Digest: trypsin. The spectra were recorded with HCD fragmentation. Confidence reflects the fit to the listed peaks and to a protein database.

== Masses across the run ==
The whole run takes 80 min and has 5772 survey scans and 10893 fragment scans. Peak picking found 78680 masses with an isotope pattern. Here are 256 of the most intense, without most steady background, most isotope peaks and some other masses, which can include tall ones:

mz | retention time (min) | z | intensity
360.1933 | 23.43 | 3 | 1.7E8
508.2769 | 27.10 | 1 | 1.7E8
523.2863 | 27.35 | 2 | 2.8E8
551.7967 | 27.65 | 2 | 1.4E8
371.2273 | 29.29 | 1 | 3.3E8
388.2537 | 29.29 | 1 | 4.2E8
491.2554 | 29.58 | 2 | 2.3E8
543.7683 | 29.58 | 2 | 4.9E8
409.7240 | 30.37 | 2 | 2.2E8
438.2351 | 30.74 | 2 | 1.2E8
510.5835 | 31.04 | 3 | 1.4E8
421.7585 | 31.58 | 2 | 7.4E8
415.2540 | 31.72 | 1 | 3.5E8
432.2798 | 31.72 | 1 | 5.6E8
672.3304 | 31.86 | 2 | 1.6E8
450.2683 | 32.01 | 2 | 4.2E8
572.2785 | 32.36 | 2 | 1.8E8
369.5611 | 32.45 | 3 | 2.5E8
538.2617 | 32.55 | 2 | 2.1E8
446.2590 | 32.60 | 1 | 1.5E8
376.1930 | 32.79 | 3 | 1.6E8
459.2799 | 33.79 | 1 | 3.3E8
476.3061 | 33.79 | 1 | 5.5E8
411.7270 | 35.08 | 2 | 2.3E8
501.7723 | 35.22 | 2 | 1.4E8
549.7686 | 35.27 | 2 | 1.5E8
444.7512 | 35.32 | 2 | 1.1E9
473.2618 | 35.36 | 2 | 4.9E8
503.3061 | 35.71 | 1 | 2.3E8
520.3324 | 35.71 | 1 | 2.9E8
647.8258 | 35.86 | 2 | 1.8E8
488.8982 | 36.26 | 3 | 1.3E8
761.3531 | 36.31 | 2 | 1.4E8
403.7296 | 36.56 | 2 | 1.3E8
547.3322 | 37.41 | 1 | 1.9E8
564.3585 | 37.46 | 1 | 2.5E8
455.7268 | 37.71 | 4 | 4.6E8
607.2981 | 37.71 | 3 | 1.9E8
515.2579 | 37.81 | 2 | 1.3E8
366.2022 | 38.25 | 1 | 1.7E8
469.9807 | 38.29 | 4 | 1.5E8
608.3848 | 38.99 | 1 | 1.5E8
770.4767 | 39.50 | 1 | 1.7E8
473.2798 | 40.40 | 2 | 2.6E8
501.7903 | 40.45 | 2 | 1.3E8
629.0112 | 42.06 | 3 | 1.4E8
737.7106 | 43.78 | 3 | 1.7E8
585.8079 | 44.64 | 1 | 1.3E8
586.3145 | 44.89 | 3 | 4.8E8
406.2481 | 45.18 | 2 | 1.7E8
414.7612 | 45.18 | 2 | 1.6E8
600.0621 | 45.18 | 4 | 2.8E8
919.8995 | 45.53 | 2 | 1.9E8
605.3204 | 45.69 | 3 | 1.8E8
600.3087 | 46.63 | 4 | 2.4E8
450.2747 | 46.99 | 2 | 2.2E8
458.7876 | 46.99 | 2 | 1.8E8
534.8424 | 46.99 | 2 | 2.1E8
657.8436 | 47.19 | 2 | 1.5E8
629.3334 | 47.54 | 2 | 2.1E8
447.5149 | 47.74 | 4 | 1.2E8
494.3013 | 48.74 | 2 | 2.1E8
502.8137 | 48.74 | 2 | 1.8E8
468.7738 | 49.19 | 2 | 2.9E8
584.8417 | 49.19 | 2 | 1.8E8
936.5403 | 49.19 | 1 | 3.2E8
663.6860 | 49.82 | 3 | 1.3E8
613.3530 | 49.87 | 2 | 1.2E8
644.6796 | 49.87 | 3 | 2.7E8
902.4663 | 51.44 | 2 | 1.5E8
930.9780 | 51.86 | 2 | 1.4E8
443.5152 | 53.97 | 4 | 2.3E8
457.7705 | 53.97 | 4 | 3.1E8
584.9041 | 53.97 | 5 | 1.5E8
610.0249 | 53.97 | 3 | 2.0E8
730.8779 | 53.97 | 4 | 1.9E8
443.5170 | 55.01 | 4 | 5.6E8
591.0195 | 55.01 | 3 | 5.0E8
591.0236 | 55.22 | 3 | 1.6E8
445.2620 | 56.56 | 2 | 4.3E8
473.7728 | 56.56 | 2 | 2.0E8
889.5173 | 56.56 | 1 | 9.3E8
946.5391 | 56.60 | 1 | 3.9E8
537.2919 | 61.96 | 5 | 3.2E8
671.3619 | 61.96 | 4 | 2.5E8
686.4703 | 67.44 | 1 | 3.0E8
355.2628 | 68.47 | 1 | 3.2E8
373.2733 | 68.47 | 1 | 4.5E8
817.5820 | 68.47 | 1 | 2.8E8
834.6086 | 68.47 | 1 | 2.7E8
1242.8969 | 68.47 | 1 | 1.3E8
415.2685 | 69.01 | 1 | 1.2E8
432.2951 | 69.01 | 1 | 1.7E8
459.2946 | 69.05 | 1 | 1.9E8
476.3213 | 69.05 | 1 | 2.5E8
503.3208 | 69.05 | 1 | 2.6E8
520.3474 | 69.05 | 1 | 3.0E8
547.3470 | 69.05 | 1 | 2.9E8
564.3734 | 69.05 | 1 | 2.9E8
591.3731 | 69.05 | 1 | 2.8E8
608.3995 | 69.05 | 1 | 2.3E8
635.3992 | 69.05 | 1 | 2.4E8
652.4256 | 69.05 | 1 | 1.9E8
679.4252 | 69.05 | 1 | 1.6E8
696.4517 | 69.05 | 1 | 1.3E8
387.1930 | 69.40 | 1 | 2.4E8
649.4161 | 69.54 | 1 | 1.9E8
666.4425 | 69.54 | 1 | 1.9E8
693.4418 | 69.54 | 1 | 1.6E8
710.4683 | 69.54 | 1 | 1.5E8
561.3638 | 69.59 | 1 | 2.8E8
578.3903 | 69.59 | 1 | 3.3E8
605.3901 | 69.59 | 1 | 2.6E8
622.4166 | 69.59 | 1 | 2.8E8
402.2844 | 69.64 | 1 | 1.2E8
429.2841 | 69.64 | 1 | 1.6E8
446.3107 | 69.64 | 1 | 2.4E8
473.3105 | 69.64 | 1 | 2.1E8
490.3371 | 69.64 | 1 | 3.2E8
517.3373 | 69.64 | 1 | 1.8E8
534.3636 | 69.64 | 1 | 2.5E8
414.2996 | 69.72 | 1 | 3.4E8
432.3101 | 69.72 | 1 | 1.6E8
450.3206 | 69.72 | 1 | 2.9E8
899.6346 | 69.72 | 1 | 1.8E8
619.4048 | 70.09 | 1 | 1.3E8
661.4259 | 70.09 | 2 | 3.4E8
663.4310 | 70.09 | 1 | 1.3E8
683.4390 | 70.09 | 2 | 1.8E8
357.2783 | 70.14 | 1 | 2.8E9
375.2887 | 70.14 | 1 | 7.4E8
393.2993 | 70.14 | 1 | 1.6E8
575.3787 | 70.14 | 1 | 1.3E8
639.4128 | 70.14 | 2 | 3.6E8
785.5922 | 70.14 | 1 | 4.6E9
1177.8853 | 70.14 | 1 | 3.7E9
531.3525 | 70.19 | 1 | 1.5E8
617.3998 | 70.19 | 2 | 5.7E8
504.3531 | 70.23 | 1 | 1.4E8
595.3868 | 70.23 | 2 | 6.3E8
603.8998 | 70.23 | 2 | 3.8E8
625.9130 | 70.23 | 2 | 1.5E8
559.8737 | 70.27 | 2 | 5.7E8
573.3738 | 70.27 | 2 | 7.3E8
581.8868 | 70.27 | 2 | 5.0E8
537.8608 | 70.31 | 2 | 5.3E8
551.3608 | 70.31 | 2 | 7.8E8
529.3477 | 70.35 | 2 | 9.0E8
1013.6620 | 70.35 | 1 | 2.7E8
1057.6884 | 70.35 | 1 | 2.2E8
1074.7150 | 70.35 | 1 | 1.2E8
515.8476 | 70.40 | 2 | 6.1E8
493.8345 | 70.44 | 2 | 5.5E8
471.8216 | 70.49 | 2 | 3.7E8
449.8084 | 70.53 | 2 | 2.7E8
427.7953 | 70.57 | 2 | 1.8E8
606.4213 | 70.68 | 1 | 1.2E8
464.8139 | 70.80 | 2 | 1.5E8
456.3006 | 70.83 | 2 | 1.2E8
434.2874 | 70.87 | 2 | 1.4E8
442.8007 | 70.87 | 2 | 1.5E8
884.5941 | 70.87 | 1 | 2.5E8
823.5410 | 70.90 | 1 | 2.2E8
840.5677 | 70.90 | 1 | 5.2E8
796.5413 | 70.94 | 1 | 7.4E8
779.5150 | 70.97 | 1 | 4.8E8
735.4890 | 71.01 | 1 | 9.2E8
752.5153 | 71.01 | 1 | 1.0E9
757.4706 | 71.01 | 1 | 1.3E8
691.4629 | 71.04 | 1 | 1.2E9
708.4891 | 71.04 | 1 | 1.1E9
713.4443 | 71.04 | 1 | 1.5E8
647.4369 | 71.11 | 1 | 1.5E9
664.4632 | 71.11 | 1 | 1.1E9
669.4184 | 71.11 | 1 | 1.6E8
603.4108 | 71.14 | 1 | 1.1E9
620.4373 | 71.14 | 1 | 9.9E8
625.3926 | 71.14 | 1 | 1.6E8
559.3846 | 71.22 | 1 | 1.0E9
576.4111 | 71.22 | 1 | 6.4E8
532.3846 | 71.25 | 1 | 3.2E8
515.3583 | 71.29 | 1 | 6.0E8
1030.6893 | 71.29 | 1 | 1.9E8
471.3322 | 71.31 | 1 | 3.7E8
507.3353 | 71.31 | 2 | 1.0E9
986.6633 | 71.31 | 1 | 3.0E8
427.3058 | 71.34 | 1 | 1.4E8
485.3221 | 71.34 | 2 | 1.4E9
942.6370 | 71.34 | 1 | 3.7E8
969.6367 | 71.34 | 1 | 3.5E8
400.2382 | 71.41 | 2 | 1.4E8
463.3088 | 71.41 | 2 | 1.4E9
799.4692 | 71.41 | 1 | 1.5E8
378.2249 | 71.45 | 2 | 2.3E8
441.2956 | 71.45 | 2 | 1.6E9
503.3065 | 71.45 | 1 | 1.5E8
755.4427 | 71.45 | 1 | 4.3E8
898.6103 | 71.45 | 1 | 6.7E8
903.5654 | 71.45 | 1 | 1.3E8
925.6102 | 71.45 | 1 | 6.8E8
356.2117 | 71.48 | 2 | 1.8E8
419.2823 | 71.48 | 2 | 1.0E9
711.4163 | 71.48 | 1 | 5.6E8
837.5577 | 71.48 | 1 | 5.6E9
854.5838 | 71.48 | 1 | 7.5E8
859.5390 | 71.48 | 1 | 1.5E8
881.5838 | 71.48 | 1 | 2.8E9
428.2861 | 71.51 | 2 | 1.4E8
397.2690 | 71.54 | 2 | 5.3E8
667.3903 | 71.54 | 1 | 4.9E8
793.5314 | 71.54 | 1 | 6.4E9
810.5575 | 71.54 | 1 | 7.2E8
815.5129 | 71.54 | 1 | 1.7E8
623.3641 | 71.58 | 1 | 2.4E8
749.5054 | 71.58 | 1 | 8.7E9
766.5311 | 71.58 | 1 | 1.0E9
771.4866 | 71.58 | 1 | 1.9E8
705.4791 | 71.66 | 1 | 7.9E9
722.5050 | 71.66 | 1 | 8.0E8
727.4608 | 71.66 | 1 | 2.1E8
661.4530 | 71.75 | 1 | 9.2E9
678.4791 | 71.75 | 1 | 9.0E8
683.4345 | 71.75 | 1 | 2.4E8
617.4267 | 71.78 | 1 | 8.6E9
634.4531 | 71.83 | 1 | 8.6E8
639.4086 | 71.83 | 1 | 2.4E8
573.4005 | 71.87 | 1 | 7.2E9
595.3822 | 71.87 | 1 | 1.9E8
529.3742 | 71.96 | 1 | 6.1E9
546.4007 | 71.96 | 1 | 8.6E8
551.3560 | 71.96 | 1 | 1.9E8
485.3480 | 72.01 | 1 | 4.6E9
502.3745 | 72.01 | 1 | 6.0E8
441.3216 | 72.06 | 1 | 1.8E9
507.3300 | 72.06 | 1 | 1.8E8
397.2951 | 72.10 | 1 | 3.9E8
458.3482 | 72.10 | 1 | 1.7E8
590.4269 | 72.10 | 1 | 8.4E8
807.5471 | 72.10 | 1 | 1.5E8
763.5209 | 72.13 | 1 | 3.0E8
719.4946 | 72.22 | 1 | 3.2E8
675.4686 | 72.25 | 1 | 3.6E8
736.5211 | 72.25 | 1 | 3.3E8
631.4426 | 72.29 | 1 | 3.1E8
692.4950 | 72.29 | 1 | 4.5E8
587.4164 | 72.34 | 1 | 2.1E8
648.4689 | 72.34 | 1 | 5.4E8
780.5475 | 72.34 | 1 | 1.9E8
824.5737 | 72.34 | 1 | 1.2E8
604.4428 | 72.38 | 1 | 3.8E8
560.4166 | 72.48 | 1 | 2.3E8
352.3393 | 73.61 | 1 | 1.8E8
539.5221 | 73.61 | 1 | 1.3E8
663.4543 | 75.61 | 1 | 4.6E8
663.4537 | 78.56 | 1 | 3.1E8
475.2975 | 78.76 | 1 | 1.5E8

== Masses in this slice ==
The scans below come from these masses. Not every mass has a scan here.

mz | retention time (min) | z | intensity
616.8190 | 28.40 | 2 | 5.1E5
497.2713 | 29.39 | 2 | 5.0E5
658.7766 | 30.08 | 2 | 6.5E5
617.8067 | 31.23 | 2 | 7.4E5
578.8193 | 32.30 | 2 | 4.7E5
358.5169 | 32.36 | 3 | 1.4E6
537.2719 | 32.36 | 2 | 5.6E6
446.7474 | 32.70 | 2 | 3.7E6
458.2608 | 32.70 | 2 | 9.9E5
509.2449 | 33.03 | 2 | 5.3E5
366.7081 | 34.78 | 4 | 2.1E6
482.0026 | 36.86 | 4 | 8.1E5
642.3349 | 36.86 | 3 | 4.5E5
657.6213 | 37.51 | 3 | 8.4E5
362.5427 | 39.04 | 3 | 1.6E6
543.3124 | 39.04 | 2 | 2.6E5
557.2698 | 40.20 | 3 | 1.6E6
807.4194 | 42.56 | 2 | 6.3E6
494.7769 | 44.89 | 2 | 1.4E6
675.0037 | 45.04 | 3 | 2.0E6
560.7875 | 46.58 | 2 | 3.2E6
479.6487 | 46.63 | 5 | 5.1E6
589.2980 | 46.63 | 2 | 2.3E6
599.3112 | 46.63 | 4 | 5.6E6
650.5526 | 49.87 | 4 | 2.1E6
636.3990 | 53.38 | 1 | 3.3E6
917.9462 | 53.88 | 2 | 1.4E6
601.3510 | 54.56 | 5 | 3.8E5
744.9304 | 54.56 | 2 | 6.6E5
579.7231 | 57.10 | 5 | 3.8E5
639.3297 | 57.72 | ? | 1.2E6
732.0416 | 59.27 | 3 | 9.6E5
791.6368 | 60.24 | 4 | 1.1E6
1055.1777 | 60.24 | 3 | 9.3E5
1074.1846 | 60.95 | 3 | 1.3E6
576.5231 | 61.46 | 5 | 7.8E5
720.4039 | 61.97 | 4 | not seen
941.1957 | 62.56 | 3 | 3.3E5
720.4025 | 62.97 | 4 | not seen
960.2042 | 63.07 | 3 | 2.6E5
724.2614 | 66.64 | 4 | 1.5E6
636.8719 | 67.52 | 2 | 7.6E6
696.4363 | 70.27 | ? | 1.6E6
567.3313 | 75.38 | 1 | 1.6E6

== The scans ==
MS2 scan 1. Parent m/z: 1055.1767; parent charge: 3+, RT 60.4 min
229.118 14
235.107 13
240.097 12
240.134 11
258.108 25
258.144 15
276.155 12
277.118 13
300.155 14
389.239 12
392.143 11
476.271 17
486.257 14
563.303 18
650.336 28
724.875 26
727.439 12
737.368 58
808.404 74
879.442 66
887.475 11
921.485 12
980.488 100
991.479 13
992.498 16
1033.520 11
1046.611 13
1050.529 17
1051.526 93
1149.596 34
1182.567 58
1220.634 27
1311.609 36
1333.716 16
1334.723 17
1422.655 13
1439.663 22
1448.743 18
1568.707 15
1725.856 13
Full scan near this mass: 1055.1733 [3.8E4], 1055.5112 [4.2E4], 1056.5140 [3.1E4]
Putative IDs:
1. DIKEKLC[+57.0215]YVALDFEQEMATAASSSSLEK | confident
Assigned peaks:
y(2): 276.16
y(3): 389.24
y(4): 476.27
y(5): 563.30
y(6): 650.34
y(7): 737.37
y(8): 808.40
y(9): 879.44
y(10): 980.49
y(11): 1051.53
y(12): 1182.57
y(13): 1311.61
y(14): 1439.66
y(15): 1568.71
b(2): 229.12
b(4): 486.26
b(6): 727.44
b(8): 1050.53
b(9): 1149.60
b(10): 1220.63
b(11): 1333.72
b(12): 1448.74
b(12)++: 724.88
b(16)++: 991.48
y(2)-H2O: 258.14
EQ-H2O internal: 240.10
EQ internal: 258.11
FE internal: 277.12
ALD internal: 300.16
DFE internal: 392.14
b(11) 13C: 1334.72

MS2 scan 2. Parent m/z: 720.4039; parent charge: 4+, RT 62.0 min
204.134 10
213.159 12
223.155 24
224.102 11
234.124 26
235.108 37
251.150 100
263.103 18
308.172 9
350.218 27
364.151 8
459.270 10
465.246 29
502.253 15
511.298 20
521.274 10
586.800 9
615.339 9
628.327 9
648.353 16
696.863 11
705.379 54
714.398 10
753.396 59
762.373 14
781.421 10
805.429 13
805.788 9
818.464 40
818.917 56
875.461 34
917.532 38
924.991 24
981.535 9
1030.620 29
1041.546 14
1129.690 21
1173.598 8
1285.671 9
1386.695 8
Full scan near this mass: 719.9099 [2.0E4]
Putative IDs:
1. LHVDPENFRLLGNMIVIVLGHH[+57.0215]LGK | likely
Assigned peaks:
y(2): 204.13
y(4): 511.30
y(5): 648.35
y(6): 705.38
y(7): 818.46
y(8): 917.53
y(8)++: 459.27
y(9): 1030.62
y(10): 1129.69
b(2): 251.15
b(3): 350.22
b(4): 465.25
b(13)++: 753.40
b(14)++: 818.92
b(15)++: 875.46
b(16)++: 924.99
b(17)++: 981.54
a(2): 223.16
IV internal: 213.16
H[+57.0215]L internal: 308.17
LGHH[+57.0215] internal: 502.25

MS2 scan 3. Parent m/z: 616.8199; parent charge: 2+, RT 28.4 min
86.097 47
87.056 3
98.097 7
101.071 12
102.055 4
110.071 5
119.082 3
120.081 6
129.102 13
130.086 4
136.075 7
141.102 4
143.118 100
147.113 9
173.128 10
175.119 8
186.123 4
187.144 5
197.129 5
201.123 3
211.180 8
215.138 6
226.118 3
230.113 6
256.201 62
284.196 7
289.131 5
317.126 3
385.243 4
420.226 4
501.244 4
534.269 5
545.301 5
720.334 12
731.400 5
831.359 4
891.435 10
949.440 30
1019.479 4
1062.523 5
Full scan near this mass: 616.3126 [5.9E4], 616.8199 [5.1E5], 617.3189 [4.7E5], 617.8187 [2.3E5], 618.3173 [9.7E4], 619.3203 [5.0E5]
Putative IDs:
1. [+57.0215]-LITQGENC[+57.0215]IK | probable
Assigned peaks:
y(1): 147.11
y(3): 420.23
y(4): 534.27
y(6): 720.33
y(8): 949.44
y(9): 1062.52
b(2): 284.20
b(3): 385.24
y(1)-H2O: 129.10
y(1)-NH3: 130.09
y(7)-NH3: 831.36
a(1): 143.12
a(2): 256.20
IT-CO internal: 187.14
IT-H2O internal: 197.13
IT internal: 215.14
TQ internal: 230.11
immonium L/I: 86.10
immonium N: 87.06
immonium Q: 101.07
immonium E: 102.06

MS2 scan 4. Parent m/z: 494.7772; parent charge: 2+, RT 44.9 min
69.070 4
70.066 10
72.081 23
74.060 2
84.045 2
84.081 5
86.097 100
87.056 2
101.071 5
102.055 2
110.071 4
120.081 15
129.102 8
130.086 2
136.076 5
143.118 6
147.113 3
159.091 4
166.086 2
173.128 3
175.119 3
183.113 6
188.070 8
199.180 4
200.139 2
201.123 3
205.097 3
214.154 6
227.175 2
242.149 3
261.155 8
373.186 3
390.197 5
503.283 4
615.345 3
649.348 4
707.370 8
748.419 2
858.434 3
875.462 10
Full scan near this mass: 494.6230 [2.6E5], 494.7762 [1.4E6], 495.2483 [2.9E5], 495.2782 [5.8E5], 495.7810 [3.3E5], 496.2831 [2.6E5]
Putative IDs:
1. ISAVEVWGK | possible
2. LFPQLE[+57.0215]GK | unlikely
Different peptides fit this precursor.
Assigned peaks (first sequence):
y(1): 147.11
y(8): 875.46
b(2): 201.12
y(1)-H2O: 129.10
y(1)-NH3: 130.09
y(3)-NH3: 373.19
y(8)-NH3: 858.43
b(2)-H2O: 183.11
a(2): 173.13
immonium V: 72.08
immonium E-H2O: 84.05
immonium K-NH3: 84.08
immonium L/I: 86.10
immonium E: 102.06
immonium W: 159.09

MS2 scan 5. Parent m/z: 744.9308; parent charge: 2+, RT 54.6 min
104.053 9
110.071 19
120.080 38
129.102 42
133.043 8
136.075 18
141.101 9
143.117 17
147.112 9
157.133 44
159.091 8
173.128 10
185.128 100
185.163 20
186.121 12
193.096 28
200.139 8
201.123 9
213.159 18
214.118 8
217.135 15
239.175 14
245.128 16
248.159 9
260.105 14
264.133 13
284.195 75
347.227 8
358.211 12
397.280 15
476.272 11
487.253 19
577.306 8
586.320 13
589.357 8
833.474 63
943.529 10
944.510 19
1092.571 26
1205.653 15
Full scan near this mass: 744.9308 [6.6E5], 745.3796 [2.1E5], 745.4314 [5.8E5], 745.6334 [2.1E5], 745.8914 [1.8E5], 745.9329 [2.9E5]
Putative IDs:
1. ALVIMQPFLEVTK | confident
Assigned peaks:
y(1): 147.11
y(2): 248.16
y(3): 347.23
y(4): 476.27
y(5): 589.36
y(7): 833.47
y(9): 1092.57
y(10): 1205.65
b(2): 185.13
b(3): 284.20
b(4): 397.28
y(1)-H2O: 129.10
y(8)-H2O: 943.53
y(8)-NH3: 944.51
a(2): 157.13
VT-CO internal: 173.13
LV-CO internal: 185.16
VT internal: 201.12
LV internal: 213.16
IM-CO internal: 217.14
IM internal: 245.13
MQ internal: 260.11
PFL internal: 358.21
PFLE internal: 487.25
PFLEV internal: 586.32
immonium M: 104.05
immonium F: 120.08

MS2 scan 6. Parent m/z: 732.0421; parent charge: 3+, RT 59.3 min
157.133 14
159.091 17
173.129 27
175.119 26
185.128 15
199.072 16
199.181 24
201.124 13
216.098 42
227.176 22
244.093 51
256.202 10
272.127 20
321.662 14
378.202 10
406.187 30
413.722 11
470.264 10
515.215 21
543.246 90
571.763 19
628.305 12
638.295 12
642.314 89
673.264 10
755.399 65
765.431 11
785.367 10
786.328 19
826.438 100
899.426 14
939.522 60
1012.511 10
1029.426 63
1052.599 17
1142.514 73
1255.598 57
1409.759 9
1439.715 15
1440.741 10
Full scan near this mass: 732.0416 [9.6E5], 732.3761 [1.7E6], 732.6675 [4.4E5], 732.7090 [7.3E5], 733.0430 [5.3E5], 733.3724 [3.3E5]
Putative IDs:
1. [+57.0215]-GELSGHFEDLLLAIVHC[+57.0215]AR | possible
2. GE[+57.0215]LSGHFEDLLLAIVHC[+57.0215]AR | unlikely
These differ only in where the modification sits.
Assigned peaks (first sequence):
y(1): 175.12
y(3): 406.19
y(4): 543.25
y(4)++: 272.13
y(5): 642.31
y(5)++: 321.66
y(6): 755.40
y(6)++: 378.20
y(7): 826.44
y(7)++: 413.72
y(8): 939.52
y(8)++: 470.26
y(9): 1052.60
y(12): 1409.76
b(2): 244.09
b(6): 638.30
b(9): 1029.43
b(9)++: 515.22
b(10): 1142.51
b(10)++: 571.76
b(11): 1255.60
b(11)++: 628.31
b(13): 1439.72
a(2): 216.10
LA-CO internal: 157.13
LS-CO internal: 173.13
LA internal: 185.13
LL-CO internal: 199.18
LS internal: 201.12
LL internal: 227.18

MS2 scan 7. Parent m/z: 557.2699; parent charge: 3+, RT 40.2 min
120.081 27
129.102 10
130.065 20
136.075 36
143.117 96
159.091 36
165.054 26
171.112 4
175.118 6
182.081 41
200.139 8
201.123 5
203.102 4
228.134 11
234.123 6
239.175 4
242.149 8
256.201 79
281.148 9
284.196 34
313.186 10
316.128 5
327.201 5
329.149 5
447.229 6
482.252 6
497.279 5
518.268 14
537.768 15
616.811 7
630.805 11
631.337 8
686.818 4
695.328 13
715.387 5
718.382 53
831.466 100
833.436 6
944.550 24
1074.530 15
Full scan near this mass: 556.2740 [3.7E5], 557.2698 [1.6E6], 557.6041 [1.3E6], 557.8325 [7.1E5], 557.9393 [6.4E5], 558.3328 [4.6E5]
Putative IDs:
1. KRPDFASSGQWEVY | probable
Assigned peaks:
y(1): 182.08
y(2): 281.15
b(4): 497.28
b(6): 715.39
b(10): 1074.53
b(10)++: 537.77
b(11)++: 630.81
b(12)++: 695.33
b(12)-NH3++: 686.82
immonium F: 120.08
immonium Y: 136.08
immonium W: 159.09

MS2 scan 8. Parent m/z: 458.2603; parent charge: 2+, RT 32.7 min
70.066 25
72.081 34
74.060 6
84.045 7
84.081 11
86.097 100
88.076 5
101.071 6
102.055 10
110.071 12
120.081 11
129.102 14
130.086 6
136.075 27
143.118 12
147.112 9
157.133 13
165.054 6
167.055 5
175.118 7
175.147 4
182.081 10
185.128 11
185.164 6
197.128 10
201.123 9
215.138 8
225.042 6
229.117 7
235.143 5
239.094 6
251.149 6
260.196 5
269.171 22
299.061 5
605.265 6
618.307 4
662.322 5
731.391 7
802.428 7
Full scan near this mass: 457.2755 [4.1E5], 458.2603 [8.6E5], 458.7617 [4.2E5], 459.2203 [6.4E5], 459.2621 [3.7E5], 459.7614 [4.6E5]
Putative IDs:
1. LAIDQIDK | unlikely
2. IALNEDLK | unlikely
3. LALNEDLK | unlikely
Assigned peaks (first sequence):
y(1): 147.11
y(5): 618.31
y(6): 731.39
y(7): 802.43
b(2): 185.13
y(1)-H2O: 129.10
y(1)-NH3: 130.09
a(2): 157.13
immonium Q-NH3: 84.05
immonium K-NH3: 84.08
immonium L/I: 86.10
immonium Q: 101.07

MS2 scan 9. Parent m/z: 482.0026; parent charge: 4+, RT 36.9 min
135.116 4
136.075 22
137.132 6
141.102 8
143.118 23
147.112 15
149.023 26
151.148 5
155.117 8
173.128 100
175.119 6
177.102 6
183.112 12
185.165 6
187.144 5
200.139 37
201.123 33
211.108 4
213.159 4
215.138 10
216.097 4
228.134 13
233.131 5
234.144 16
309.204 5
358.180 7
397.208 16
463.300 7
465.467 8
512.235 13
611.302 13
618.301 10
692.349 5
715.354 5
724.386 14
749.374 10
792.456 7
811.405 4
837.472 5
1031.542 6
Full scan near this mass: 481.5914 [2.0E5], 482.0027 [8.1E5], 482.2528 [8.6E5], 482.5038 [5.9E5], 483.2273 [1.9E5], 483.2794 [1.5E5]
Putative IDs:
1. SLNLNTNHGHILVDYSK | confident
Assigned peaks:
y(1): 147.11
y(2): 234.14
y(3): 397.21
y(4): 512.24
y(5): 611.30
y(6): 724.39
y(7): 837.47
y(9): 1031.54
y(12)++: 692.35
y(13)++: 749.37
b(2): 201.12
b(2)-H2O: 183.11
a(2): 173.13
LV-CO internal: 185.17
LN-CO internal: 200.14
LV internal: 213.16
NT internal: 216.10
LN internal: 228.13
HILV internal: 463.30
immonium Y: 136.08

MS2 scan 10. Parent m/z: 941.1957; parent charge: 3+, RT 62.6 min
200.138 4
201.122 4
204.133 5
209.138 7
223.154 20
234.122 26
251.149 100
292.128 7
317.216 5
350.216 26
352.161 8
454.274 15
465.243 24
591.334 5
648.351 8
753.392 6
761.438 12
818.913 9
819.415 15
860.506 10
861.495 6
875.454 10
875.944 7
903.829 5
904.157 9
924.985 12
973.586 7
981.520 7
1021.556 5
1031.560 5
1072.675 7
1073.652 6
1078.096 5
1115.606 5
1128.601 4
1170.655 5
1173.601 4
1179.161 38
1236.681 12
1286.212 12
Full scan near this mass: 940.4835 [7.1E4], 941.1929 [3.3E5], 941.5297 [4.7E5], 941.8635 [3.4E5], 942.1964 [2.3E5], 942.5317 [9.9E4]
Putative IDs:
1. LHVDPENFRLLGNMIVIVLGHHLGK | confident
Assigned peaks:
y(2): 204.13
y(3): 317.22
y(4): 454.27
y(5): 591.33
y(6): 648.35
y(7): 761.44
y(8): 860.51
y(9): 973.59
y(21)++: 1179.16
y(22)++: 1236.68
y(23)++: 1286.21
b(2): 251.15
b(3): 350.22
b(4): 465.24
b(13)++: 753.39
b(14)++: 818.91
b(15)++: 875.45
b(16)++: 924.99
y(21)-NH3++: 1170.66
a(2): 223.15
HVD internal: 352.16
b(14)++ 13C: 819.42

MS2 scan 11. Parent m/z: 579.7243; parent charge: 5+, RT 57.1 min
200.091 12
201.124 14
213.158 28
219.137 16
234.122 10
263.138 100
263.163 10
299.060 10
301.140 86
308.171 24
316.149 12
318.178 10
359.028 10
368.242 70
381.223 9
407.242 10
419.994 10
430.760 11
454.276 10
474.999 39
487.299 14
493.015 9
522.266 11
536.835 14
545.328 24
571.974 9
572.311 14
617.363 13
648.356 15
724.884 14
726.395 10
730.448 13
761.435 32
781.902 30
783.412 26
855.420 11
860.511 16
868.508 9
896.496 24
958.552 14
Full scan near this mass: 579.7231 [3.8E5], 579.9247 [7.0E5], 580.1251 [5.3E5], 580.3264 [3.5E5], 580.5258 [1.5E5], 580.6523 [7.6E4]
Relative to scan 10, the neutral mass is about 73.02 Da heavier. Recurring here: scan 10's y(4), y(6), y(7) and y(8). Moved by the same mass, divided by the ion's charge: scan 10's b(14)++ to 855.42.
Putative IDs:
1. [+57.0215]-LHVDPENFRLLGNM[+15.9949]IVIVLGHHLGK | likely
2. LH[+57.0215]VDPENFRLLGNM[+15.9949]IVIVLGHHLGK | unlikely
These differ only in where the modification sits.
Assigned peaks (first sequence):
y(4): 454.28
y(6): 648.36
y(7): 761.44
y(7)++: 381.22
y(8): 860.51
y(8)++: 430.76
y(9)++: 487.30
y(10)++: 536.84
b(2): 308.17
b(3): 407.24
b(4): 522.27
b(12)++: 724.88
b(13)++: 781.90
b(14)++: 855.42

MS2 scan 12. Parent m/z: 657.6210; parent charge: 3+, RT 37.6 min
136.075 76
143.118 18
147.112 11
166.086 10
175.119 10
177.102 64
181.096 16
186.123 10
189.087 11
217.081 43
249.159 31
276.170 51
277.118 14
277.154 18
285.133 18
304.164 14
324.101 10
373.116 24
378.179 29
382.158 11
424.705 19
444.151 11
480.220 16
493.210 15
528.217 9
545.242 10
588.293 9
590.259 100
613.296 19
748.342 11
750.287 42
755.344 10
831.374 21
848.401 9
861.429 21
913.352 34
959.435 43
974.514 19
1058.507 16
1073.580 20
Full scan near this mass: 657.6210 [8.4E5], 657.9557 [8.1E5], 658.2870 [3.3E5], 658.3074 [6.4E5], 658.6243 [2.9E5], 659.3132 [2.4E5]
Putative IDs:
1. [+57.0215]-FVFHNEQVYC[+57.0215]PDC[+57.0215]AK | likely
Assigned peaks:
y(1): 147.11
y(3): 378.18
y(4): 493.21
y(5): 590.26
y(6): 750.29
y(7): 913.35
b(2): 304.16
b(4): 588.29
b(6): 831.37
b(7): 959.44
b(7)++: 480.22
b(8): 1058.51
a(1): 177.10
a(2): 276.17
FH internal: 285.13
YC[+57.0215] internal: 324.10
C[+57.0215]PD internal: 373.12
PDC[+57.0215]A internal: 444.15
FHNE internal: 528.22
immonium Y: 136.08

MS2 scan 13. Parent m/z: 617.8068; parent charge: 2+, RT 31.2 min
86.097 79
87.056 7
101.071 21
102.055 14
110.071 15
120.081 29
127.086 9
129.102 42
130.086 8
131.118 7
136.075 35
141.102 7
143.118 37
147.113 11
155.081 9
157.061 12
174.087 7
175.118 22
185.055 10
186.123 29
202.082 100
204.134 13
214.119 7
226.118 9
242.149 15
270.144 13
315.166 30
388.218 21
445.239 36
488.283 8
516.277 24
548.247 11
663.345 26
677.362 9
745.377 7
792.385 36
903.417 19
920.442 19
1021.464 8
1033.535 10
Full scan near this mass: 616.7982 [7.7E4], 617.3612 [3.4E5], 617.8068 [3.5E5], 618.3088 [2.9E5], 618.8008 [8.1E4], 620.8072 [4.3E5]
Putative IDs:
1. SNLQEFAGPSGK | confident
Assigned peaks:
y(1): 147.11
y(2): 204.13
y(4): 388.22
y(5): 445.24
y(6): 516.28
y(7): 663.35
y(8): 792.39
y(9): 920.44
y(10): 1033.54
b(2): 202.08
b(3): 315.17
y(1)-H2O: 129.10
y(1)-NH3: 130.09
y(2)-H2O: 186.12
y(9)-NH3: 903.42
b(2)-NH3: 185.06
a(2): 174.09
GP-CO internal: 127.09
GP internal: 155.08
AGP internal: 226.12
LQ internal: 242.15
immonium L/I: 86.10
immonium N: 87.06
immonium Q: 101.07
immonium E: 102.06
immonium F: 120.08

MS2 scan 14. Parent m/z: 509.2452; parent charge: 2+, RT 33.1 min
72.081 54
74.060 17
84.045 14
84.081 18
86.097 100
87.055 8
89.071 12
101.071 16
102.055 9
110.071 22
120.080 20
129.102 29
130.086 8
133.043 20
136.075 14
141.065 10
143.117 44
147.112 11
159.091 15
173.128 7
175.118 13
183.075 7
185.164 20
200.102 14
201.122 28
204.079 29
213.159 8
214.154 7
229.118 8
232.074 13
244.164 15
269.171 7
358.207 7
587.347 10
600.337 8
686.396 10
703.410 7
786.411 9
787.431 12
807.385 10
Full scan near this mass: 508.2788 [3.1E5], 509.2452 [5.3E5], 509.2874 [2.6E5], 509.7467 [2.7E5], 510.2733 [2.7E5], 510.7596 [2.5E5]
Putative IDs:
1. C[+57.0215]AWLENPK | probable
Assigned peaks:
y(1): 147.11
y(2): 244.16
y(3): 358.21
y(5): 600.34
y(6): 786.41
b(2): 232.07
y(1)-H2O: 129.10
y(1)-NH3: 130.09
a(1): 133.04
a(2): 204.08
immonium E-H2O: 84.05
immonium K-NH3: 84.08
immonium L/I: 86.10
immonium N: 87.06
immonium E: 102.06
immonium W: 159.09

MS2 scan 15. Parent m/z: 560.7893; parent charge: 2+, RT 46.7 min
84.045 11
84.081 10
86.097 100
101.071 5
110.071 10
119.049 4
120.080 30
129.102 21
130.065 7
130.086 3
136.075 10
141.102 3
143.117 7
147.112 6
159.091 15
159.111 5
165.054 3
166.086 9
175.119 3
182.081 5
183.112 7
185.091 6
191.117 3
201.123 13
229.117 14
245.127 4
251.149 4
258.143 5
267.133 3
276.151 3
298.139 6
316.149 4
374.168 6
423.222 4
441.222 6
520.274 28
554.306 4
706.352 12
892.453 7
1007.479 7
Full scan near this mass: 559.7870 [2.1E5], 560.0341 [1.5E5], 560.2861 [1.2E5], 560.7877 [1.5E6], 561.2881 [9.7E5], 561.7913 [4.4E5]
Putative IDs:
1. IDSVWPFEK | confident
Assigned peaks:
y(1): 147.11
y(2): 276.15
y(3): 423.22
y(4): 520.27
y(5): 706.35
y(7): 892.45
y(8): 1007.48
b(2): 229.12
b(3): 316.15
y(1)-H2O: 129.10
y(1)-NH3: 130.09
y(2)-H2O: 258.14
b(3)-H2O: 298.14
a(2): 201.12
PF internal: 245.13
PFE internal: 374.17
immonium E-H2O: 84.05
immonium K-NH3: 84.08
immonium L/I: 86.10
immonium F: 120.08
immonium W: 159.09

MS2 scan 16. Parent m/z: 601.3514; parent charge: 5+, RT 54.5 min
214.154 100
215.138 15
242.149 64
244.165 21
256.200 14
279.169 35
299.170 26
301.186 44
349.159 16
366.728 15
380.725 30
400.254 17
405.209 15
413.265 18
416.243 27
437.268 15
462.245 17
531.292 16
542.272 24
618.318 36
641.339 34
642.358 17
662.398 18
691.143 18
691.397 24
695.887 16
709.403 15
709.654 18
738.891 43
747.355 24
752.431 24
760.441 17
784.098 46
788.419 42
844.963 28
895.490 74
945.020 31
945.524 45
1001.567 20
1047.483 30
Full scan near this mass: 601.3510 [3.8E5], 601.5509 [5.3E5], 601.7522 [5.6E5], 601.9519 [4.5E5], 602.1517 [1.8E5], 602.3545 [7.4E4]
Putative IDs:
1. [+57.0215]-LAGLLKPGGHLVTLVTLRFQHYMVGPK | possible
2. LAGLLKPGGH[+57.0215]LVTLVTLRFQHYMVGPK | unlikely
These differ only in where the modification sits.
Assigned peaks (first sequence):
y(2): 244.17
y(3): 301.19
y(4): 400.25
y(5): 531.29
y(12)++: 738.89
y(13)++: 788.42
y(14)++: 844.96
y(15)++: 895.49
y(16)++: 945.02
y(17)++: 1001.57
y(21)+++: 784.10
b(2): 242.15
b(3): 299.17
a(2): 214.15
TL internal: 215.14
PGGH internal: 349.16
PGGHL internal: 462.25
y(16)++ 13C: 945.52

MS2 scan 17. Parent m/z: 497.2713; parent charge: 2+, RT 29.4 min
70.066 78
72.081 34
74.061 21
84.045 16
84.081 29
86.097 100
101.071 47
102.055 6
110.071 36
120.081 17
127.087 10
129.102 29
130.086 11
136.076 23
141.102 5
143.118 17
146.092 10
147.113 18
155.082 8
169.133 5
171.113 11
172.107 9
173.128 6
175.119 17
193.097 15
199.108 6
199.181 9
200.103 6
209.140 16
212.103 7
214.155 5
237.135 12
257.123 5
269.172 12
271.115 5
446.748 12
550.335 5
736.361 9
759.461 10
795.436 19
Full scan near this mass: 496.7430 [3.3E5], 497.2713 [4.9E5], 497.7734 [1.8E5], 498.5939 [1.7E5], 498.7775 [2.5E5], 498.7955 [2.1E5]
Putative IDs:
1. TPGSTVLYR | likely
Assigned peaks:
y(1): 175.12
y(4): 550.34
y(7): 795.44
y(8)++: 446.75
b(2): 199.11
a(1): 74.06
a(2): 171.11
PG-CO internal: 127.09
PG internal: 155.08
immonium P: 70.07
immonium V: 72.08
immonium L/I: 86.10
immonium Y: 136.08

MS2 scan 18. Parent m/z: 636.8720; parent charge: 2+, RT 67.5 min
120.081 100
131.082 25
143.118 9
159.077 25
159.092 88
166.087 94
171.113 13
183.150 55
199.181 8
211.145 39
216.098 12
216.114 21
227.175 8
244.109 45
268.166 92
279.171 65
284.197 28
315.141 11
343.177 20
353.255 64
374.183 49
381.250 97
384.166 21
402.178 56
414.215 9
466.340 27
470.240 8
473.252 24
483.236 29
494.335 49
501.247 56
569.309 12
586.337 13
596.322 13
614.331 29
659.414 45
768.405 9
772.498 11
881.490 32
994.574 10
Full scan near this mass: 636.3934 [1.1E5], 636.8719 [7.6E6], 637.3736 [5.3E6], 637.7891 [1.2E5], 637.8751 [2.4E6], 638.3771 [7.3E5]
Putative IDs:
1. SAGWVIPIGLLF | confident
Assigned peaks:
y(1): 166.09
y(2): 279.17
y(6): 659.41
y(7): 772.50
b(2): 159.08
b(3): 216.10
b(4): 402.18
b(5): 501.25
b(6): 614.33
b(9): 881.49
b(10): 994.57
b(4)-H2O: 384.17
b(5)-H2O: 483.24
b(6)-H2O: 596.32
a(2): 131.08
a(4): 374.18
a(5): 473.25
a(6): 586.34
IG-CO internal: 143.12
IG internal: 171.11
IP-CO internal: 183.15
LL-CO internal: 199.18
IP internal: 211.15
GW-CO internal: 216.11
LL internal: 227.18
GW internal: 244.11
PIG internal: 268.17
IGL internal: 284.20
GWV internal: 343.18
IPIG internal: 381.25
AGWV internal: 414.22
PIGLL internal: 494.34
immonium F: 120.08
immonium W: 159.09

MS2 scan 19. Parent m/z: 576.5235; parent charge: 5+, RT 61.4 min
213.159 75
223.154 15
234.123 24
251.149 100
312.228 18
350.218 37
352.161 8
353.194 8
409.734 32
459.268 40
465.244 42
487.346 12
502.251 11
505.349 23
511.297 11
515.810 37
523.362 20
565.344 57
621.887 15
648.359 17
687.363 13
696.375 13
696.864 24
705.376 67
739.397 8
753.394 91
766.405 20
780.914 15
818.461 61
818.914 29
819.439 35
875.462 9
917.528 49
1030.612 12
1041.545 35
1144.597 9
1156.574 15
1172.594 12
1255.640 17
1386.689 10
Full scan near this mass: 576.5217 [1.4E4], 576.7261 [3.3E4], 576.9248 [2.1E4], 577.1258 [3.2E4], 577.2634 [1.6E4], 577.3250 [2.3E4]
Relative to scan 10, the neutral mass is about 57.02 Da heavier. The peaks in common include scan 10's b(2), b(3), b(4), b(13)++, b(14)++ and b(15)++. Moved by the same mass: that scan's y(4) to 511.30, y(5) to 648.36, y(6) to 705.38, y(7) to 818.46, y(8) to 917.53.
Putative IDs:
1. LHVDPENFRLLGNMIVIVLGHH[+57.0215]LGK | likely
2. LHVDPENFRLLGNMIVIVLGH[+57.0215]HLGK | unlikely
These differ only in where the modification sits.
Assigned peaks (first sequence):
y(4): 511.30
y(5): 648.36
y(6): 705.38
y(6)++: 353.19
y(7): 818.46
y(7)++: 409.73
y(8): 917.53
y(8)++: 459.27
y(9): 1030.61
y(9)++: 515.81
y(10)++: 565.34
y(11)++: 621.89
b(2): 251.15
b(3): 350.22
b(4): 465.24
b(12)++: 696.38
b(13)++: 753.39
b(14)++: 818.91
b(15)++: 875.46
b(12)-H2O++: 687.36
a(2): 223.15
IV internal: 213.16
VIV internal: 312.23
HVD internal: 352.16
LGHH[+57.0215] internal: 502.25

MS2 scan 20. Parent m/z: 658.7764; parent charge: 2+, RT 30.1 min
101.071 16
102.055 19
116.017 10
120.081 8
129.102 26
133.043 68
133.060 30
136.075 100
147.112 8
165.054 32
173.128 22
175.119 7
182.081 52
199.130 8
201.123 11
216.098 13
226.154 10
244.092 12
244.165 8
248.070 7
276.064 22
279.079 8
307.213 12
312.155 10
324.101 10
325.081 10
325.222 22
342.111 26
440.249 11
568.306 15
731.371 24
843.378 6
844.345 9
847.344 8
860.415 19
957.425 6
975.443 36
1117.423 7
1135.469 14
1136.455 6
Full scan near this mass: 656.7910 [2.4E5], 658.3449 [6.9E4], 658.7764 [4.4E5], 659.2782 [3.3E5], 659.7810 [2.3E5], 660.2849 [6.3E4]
Putative IDs:
1. KPVDQYEDC[+57.0215]Y | confident
Assigned peaks:
y(1): 182.08
y(2): 342.11
b(2): 226.15
b(3): 325.22
b(4): 440.25
b(5): 568.31
b(6): 731.37
b(7): 860.42
b(8): 975.44
b(9): 1135.47
y(2)-H2O: 324.10
b(3)-H2O: 307.21
b(7)-NH3: 843.38
b(8)-H2O: 957.43
DQ-CO internal: 216.10
DQ internal: 244.09
DC[+57.0215]-CO internal: 248.07
DC[+57.0215] internal: 276.06
PVD internal: 312.16
immonium Q: 101.07
immonium E: 102.06
immonium C(cam): 133.04
immonium Y: 136.08

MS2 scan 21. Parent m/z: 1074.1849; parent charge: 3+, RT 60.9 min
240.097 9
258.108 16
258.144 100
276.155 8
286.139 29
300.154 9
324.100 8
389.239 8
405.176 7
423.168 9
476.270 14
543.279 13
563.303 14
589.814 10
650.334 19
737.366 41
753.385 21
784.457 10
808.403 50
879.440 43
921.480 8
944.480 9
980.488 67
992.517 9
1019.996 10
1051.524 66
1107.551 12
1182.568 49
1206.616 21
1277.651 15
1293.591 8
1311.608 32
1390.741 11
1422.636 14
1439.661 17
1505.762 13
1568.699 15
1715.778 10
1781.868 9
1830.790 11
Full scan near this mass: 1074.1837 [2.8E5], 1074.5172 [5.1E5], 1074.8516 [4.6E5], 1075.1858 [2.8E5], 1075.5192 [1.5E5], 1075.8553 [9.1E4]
Against scan 1, the neutral mass is about 57.02 Da heavier. Shared peaks include that scan's y(8), y(9), y(10), y(11), y(12), y(13), y(14) and y(15). Shifted by that mass: that scan's b(2) to 286.14, b(4) to 543.28, b(6) to 784.46, b(8) to 1107.55, b(9) to 1206.62.
Putative IDs:
1. [+57.0215]-DIKEKLC[+57.0215]YVALDFEQEMATAASSSSLEK | likely
Assigned peaks:
y(2): 276.16
y(3): 389.24
y(4): 476.27
y(5): 563.30
y(6): 650.33
y(7): 737.37
y(8): 808.40
y(9): 879.44
y(10): 980.49
y(11): 1051.52
y(12): 1182.57
y(13): 1311.61
y(14): 1439.66
y(15): 1568.70
y(16): 1715.78
y(17): 1830.79
b(2): 286.14
b(4): 543.28
b(6): 784.46
b(7): 944.48
b(8): 1107.55
b(9): 1206.62
b(10): 1277.65
b(11): 1390.74
b(12): 1505.76
b(12)++: 753.39
b(14): 1781.87
b(16)++: 1020.00
y(13)-H2O: 1293.59
y(14)-NH3: 1422.64
a(2): 258.14
EQ-H2O internal: 240.10
EQ internal: 258.11
ALD internal: 300.15
C[+57.0215]Y internal: 324.10
FEQ internal: 405.18
C[+57.0215]YV internal: 423.17

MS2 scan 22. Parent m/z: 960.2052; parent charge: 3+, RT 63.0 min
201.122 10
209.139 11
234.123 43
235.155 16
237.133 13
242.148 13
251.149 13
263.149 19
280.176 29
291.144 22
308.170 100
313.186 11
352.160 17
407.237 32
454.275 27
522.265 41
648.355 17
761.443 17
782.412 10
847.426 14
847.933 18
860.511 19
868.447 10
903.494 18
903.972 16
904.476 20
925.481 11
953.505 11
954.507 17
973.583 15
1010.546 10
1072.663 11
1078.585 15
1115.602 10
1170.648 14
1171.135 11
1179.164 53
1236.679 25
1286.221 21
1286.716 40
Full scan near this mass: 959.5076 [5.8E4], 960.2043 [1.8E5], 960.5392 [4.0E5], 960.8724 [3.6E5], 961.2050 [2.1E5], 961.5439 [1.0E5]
Putative IDs:
1. LH[+57.0215]VDPENFRLLGNMIVIVLGHHLGK | unlikely
2. [+57.0215]-LHVDPENFRLLGNMIVIVLGHHLGK | unlikely
These differ only in where the modification sits.
Assigned peaks (first sequence):
y(4): 454.28
y(6): 648.36
y(7): 761.44
y(8): 860.51
y(9): 973.58
y(10): 1072.66
y(21)++: 1179.16
y(22)++: 1236.68
y(23)++: 1286.22
b(2): 308.17
b(3): 407.24
b(4): 522.27
b(14)++: 847.43
b(15)++: 903.97
b(16)++: 953.51
y(21)-NH3++: 1170.65
a(2): 280.18
HL internal: 251.15
b(14)++ 13C: 847.93
b(15)++ 13C: 904.48
y(23)++ 13C: 1286.72

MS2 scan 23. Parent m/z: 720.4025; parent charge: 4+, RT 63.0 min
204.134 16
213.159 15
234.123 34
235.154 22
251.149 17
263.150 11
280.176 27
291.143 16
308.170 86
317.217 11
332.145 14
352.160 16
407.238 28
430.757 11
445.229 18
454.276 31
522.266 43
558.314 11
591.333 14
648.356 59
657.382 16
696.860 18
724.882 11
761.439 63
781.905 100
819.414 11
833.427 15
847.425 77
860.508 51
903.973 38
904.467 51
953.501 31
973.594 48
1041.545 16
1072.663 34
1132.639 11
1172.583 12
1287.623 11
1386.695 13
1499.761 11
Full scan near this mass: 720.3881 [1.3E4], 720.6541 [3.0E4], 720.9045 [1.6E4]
Putative IDs:
1. [+57.0215]-LHVDPENFRLLGNMIVIVLGHHLGK | possible
2. LH[+57.0215]VDPENFRLLGNMIVIVLGHHLGK | unlikely
These differ only in where the modification sits.
Assigned peaks (first sequence):
y(2): 204.13
y(3): 317.22
y(4): 454.28
y(5): 591.33
y(6): 648.36
y(7): 761.44
y(8): 860.51
y(8)++: 430.76
y(9): 973.59
y(10): 1072.66
b(2): 308.17
b(3): 407.24
b(4): 522.27
b(12)++: 724.88
b(13)++: 781.91
b(14)++: 847.43
b(15)++: 903.97
b(16)++: 953.50
a(2): 280.18
IV internal: 213.16
HL internal: 251.15
GHH internal: 332.15
HVD internal: 352.16
LGHH internal: 445.23
b(15)++ 13C: 904.47

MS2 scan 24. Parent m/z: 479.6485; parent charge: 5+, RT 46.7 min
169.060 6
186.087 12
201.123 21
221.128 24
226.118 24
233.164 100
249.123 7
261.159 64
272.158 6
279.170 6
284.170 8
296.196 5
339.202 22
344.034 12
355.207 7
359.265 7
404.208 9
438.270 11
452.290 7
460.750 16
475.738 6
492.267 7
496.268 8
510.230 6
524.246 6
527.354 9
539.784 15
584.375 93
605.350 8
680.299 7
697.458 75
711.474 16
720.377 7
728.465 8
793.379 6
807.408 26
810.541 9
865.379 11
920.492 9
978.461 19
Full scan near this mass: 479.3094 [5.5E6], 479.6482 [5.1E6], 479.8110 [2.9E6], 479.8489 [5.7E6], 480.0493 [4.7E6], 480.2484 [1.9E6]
Putative IDs:
1. ANAAGHLDDLPGALSALSDLHAHK | confident
Assigned peaks:
y(2): 284.17
y(3): 355.21
y(4): 492.27
y(5): 605.35
y(6): 720.38
y(7): 807.41
y(7)++: 404.21
y(8): 920.49
y(8)++: 460.75
y(9)++: 496.27
y(10)++: 539.78
b(2): 186.09
b(9): 865.38
b(10): 978.46
b(2)-NH3: 169.06
PGA internal: 226.12
ALS internal: 272.16
LPGA internal: 339.20

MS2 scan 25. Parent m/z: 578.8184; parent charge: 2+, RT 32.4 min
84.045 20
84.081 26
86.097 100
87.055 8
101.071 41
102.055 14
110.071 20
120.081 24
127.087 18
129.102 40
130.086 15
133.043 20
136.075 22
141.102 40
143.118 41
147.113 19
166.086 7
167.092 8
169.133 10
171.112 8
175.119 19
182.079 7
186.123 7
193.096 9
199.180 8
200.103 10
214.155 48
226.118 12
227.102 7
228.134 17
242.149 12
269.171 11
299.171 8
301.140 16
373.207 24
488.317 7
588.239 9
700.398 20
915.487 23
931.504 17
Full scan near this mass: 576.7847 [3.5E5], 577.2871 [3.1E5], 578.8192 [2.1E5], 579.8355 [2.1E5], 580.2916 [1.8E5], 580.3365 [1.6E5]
Putative IDs:
1. [+57.0215]-ALSQPDTVLR | unlikely
2. GIAGLGDVAEVR | unlikely
Different peptides fit this precursor.
Assigned peaks (first sequence):
y(1): 175.12
y(4): 488.32
y(6): 700.40
y(8): 915.49
b(2): 242.15
a(1): 101.07
a(2): 214.16
immonium Q-NH3: 84.05
immonium L/I: 86.10

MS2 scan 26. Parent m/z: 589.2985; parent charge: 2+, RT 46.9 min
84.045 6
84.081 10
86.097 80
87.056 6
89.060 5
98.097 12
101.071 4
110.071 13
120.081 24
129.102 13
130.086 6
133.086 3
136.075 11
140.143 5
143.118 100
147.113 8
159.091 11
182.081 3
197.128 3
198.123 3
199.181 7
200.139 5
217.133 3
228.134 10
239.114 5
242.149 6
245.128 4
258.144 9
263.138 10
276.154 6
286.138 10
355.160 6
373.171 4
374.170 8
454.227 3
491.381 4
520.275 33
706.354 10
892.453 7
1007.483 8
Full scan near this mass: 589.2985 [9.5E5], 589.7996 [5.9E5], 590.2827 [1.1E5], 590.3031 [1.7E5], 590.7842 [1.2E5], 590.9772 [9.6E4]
Compared with scan 15, this peptide measures about 57.02 Da heavier. Shared peaks include scan 15's y(1), y(2), y(4), y(5), y(7) and y(8). Shifted by that mass: that scan's b(2) to 286.14, b(3) to 373.17.
Putative IDs:
1. [+57.0215]-IDSVWPFEK | probable
Assigned peaks:
y(1): 147.11
y(2): 276.15
y(4): 520.28
y(5): 706.35
y(7): 892.45
y(8): 1007.48
b(2): 286.14
b(3): 373.17
y(1)-H2O: 129.10
y(1)-NH3: 130.09
b(3)-H2O: 355.16
b(4)-H2O: 454.23
a(1): 143.12
a(2): 258.14
PF-CO internal: 217.13
PF internal: 245.13
PFE internal: 374.17
immonium E-H2O: 84.05
immonium K-NH3: 84.08
immonium L/I: 86.10
immonium F: 120.08
immonium W: 159.09

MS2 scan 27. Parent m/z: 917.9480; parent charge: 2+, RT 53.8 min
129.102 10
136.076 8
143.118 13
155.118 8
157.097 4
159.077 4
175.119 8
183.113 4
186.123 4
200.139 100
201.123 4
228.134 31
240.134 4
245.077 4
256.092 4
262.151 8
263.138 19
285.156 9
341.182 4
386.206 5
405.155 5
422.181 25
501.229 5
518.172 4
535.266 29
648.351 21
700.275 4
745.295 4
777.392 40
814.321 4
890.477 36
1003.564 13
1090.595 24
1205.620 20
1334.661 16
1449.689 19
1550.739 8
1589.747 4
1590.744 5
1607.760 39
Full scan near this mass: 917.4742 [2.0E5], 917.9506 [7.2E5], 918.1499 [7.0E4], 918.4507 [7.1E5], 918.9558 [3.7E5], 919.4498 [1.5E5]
Putative IDs:
1. [+57.0215]-GLGTDEDSLIEIIC[+57.0215]SR | possible
Assigned peaks:
y(1): 175.12
y(2): 262.15
y(3): 422.18
y(4): 535.27
y(5): 648.35
y(6): 777.39
y(7): 890.48
y(8): 1003.56
y(9): 1090.60
y(10): 1205.62
y(11): 1334.66
y(12): 1449.69
y(13): 1550.74
y(14): 1607.76
b(2): 228.13
b(3): 285.16
b(4): 386.21
b(5): 501.23
b(7): 745.30
y(3)-NH3: 405.16
y(14)-H2O: 1589.75
y(14)-NH3: 1590.74
b(8)-H2O: 814.32
a(2): 200.14
GT internal: 159.08
SL-H2O internal: 183.11
SL internal: 201.12
DE internal: 245.08

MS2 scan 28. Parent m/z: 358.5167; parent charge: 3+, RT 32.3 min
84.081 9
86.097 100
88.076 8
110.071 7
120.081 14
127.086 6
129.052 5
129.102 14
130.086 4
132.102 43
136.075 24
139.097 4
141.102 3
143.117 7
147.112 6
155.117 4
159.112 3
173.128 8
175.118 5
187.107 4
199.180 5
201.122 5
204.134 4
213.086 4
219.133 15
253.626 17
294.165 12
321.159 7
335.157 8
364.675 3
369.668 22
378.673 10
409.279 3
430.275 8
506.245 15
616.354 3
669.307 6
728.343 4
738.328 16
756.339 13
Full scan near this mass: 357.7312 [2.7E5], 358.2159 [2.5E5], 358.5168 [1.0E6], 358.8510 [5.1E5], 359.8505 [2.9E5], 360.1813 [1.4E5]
Putative IDs:
1. RHPDYSVSL | confident
Assigned peaks:
y(1): 132.10
y(2): 219.13
b(2): 294.17
b(4): 506.25
b(4)++: 253.63
b(5): 669.31
b(5)++: 335.16
b(6): 756.34
b(6)++: 378.67
y(2)-H2O: 201.12
b(3)-H2O++: 187.11
b(6)-H2O: 738.33
b(6)-H2O++: 369.67
a(6): 728.34
PD internal: 213.09
immonium L/I: 86.10
immonium H: 110.07
immonium Y: 136.08

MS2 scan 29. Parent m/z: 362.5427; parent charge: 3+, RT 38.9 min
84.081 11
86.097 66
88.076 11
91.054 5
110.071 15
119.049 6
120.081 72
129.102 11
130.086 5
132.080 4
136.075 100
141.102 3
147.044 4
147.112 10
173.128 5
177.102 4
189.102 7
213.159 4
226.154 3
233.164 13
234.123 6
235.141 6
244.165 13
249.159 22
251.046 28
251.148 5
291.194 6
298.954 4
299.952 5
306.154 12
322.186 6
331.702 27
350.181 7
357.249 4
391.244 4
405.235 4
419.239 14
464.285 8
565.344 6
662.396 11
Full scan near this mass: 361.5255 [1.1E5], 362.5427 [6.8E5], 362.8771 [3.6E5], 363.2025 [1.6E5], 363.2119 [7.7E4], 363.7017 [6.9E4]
Putative IDs:
1. YIFPAHLPK | confident
Assigned peaks:
y(1): 147.11
y(2): 244.17
y(3): 357.25
y(5): 565.34
y(6): 662.40
y(6)++: 331.70
y(7)++: 405.24
y(1)-H2O: 129.10
y(1)-NH3: 130.09
y(2)-H2O: 226.15
a(2): 249.16
HL internal: 251.15
PAH internal: 306.15
AHL internal: 322.19
PAHL internal: 419.24
immonium K-NH3: 84.08
immonium L/I: 86.10
immonium H: 110.07
immonium F: 120.08
immonium Y: 136.08

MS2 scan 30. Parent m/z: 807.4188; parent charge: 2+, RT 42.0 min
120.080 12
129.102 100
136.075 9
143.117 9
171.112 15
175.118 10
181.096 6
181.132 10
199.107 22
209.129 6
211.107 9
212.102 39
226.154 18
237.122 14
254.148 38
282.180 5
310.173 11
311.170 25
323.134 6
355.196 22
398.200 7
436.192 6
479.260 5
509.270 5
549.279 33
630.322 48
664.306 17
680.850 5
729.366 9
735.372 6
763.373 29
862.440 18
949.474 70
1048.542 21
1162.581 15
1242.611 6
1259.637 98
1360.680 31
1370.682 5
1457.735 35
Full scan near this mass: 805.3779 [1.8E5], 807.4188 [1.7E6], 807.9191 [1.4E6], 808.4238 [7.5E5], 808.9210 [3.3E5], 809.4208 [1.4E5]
Putative IDs:
1. [+57.0215]-VPTPNVSVVDLTC[+57.0215]R | likely
Assigned peaks:
y(1): 175.12
y(3): 436.19
y(4): 549.28
y(5): 664.31
y(6): 763.37
y(7): 862.44
y(8): 949.47
y(9): 1048.54
y(10): 1162.58
y(11): 1259.64
y(11)++: 630.32
y(12): 1360.68
y(12)++: 680.85
y(13): 1457.74
y(13)++: 729.37
b(2): 254.15
b(3): 355.20
y(11)-NH3: 1242.61
a(1): 129.10
a(2): 226.15
PT-CO internal: 171.11
PT-H2O internal: 181.10
PT internal: 199.11
PN internal: 212.10
PNV internal: 311.17
PNVS internal: 398.20
PTPNV internal: 509.27

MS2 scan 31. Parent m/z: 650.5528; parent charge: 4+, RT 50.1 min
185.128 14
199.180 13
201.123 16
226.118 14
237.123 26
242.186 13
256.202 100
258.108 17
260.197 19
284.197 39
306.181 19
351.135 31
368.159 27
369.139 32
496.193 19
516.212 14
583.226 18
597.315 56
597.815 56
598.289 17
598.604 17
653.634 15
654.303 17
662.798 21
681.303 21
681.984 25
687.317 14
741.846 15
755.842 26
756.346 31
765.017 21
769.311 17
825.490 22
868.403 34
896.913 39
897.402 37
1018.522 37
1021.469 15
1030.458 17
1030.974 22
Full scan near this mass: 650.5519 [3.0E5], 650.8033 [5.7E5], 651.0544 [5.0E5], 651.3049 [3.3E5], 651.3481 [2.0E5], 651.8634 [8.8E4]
Putative IDs:
1. DGWHSWPIAHHWPQGPSTVDAAF | probable
Assigned peaks:
y(2): 237.12
b(4): 496.19
b(5): 583.23
b(6): 769.31
b(11)++: 662.80
b(12)++: 755.84
b(14)++: 868.40
b(15)++: 896.91
b(18)-H2O++: 1030.46
b(18)-NH3++: 1030.97
DAA internal: 258.11
b(12)++ 13C: 756.35

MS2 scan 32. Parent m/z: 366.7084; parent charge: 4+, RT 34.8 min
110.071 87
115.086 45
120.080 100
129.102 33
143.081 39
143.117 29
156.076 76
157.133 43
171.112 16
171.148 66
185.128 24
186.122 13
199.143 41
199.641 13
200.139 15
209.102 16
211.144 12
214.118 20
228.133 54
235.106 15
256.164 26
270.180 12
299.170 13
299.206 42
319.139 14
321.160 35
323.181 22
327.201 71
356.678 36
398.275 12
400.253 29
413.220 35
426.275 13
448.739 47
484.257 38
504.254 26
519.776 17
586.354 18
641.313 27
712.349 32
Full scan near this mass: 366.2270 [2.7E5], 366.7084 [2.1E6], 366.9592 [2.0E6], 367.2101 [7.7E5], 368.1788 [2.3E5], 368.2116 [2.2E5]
Putative IDs:
1. VVAGVAAALAH[+57.0215]KYH | possible
2. VVAGVAAALAHK[+57.0215]YH | possible
These differ only in where the modification sits.
Assigned peaks (first sequence):
y(1): 156.08
y(2): 319.14
y(4): 641.31
y(4)++: 321.16
y(5): 712.35
y(5)++: 356.68
y(6)++: 413.22
y(7)++: 448.74
y(8)++: 484.26
y(9)++: 519.78
b(2): 199.14
b(3): 270.18
b(4): 327.20
a(2): 171.15
a(4): 299.21
AA-CO internal: 115.09
AA internal: 143.08
VA-CO internal: 143.12
AL-CO internal: 157.13
VA internal: 171.11
AL internal: 185.13
AAA internal: 214.12
VAG internal: 228.13
AAL internal: 256.16
AGVA internal: 299.17
H[+57.0215]K internal: 323.18
immonium H: 110.07

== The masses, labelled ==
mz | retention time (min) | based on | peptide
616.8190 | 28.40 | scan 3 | [+57.0215]-LITQGENC[+57.0215]IK
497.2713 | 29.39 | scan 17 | TPGSTVLYR (uncertain)
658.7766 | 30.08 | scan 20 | KPVDQYEDC[+57.0215]Y
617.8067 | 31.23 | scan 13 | SNLQEFAGPSGK
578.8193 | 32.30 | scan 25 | [+57.0215]-ALSQPDTVLR (only a guess)
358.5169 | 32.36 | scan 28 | RHPDYSVSL
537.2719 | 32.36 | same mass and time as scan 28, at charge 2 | RHPDYSVSL
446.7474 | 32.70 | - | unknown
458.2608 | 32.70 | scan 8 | LAIDQIDK (only a guess)
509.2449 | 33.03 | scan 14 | C[+57.0215]AWLENPK
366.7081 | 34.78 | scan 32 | VVAGVAAALAH[+57.0215]KYH (site uncertain)
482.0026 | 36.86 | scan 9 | SLNLNTNHGHILVDYSK
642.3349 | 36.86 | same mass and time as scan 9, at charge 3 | SLNLNTNHGHILVDYSK
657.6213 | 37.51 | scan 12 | [+57.0215]-FVFHNEQVYC[+57.0215]PDC[+57.0215]AK (uncertain)
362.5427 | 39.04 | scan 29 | YIFPAHLPK
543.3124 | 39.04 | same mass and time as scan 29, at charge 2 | YIFPAHLPK
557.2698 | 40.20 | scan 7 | KRPDFASSGQWEVY
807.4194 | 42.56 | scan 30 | [+57.0215]-VPTPNVSVVDLTC[+57.0215]R (uncertain)
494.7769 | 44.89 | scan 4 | ISAVEVWGK (uncertain)
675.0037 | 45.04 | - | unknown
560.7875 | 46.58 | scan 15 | IDSVWPFEK
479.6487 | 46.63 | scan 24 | ANAAGHLDDLPGALSALSDLHAHK
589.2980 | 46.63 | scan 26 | [+57.0215]-IDSVWPFEK
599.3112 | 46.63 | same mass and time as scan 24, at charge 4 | ANAAGHLDDLPGALSALSDLHAHK
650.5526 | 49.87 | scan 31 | DGWHSWPIAHHWPQGPSTVDAAF
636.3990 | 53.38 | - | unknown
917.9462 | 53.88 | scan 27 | [+57.0215]-GLGTDEDSLIEIIC[+57.0215]SR (uncertain)
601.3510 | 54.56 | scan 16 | [+57.0215]-LAGLLKPGGHLVTLVTLRFQHYMVGPK (only a guess)
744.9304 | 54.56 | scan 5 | ALVIMQPFLEVTK
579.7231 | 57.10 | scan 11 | [+57.0215]-LHVDPENFRLLGNM[+15.9949]IVIVLGHHLGK (uncertain)
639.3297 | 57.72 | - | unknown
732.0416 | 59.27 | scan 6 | [+57.0215]-GELSGHFEDLLLAIVHC[+57.0215]AR (uncertain)
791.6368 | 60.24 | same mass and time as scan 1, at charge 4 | DIKEKLC[+57.0215]YVALDFEQEMATAASSSSLEK
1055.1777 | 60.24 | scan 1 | DIKEKLC[+57.0215]YVALDFEQEMATAASSSSLEK
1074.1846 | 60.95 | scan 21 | [+57.0215]-DIKEKLC[+57.0215]YVALDFEQEMATAASSSSLEK (uncertain)
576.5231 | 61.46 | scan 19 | LHVDPENFRLLGNMIVIVLGHH[+57.0215]LGK (uncertain)
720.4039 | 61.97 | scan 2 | LHVDPENFRLLGNMIVIVLGHH[+57.0215]LGK (uncertain)
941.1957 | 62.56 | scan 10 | LHVDPENFRLLGNMIVIVLGHHLGK
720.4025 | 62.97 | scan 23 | [+57.0215]-LHVDPENFRLLGNMIVIVLGHHLGK (only a guess)
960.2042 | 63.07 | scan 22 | LH[+57.0215]VDPENFRLLGNMIVIVLGHHLGK (only a guess)
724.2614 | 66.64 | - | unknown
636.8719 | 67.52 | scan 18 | SAGWVIPIGLLF
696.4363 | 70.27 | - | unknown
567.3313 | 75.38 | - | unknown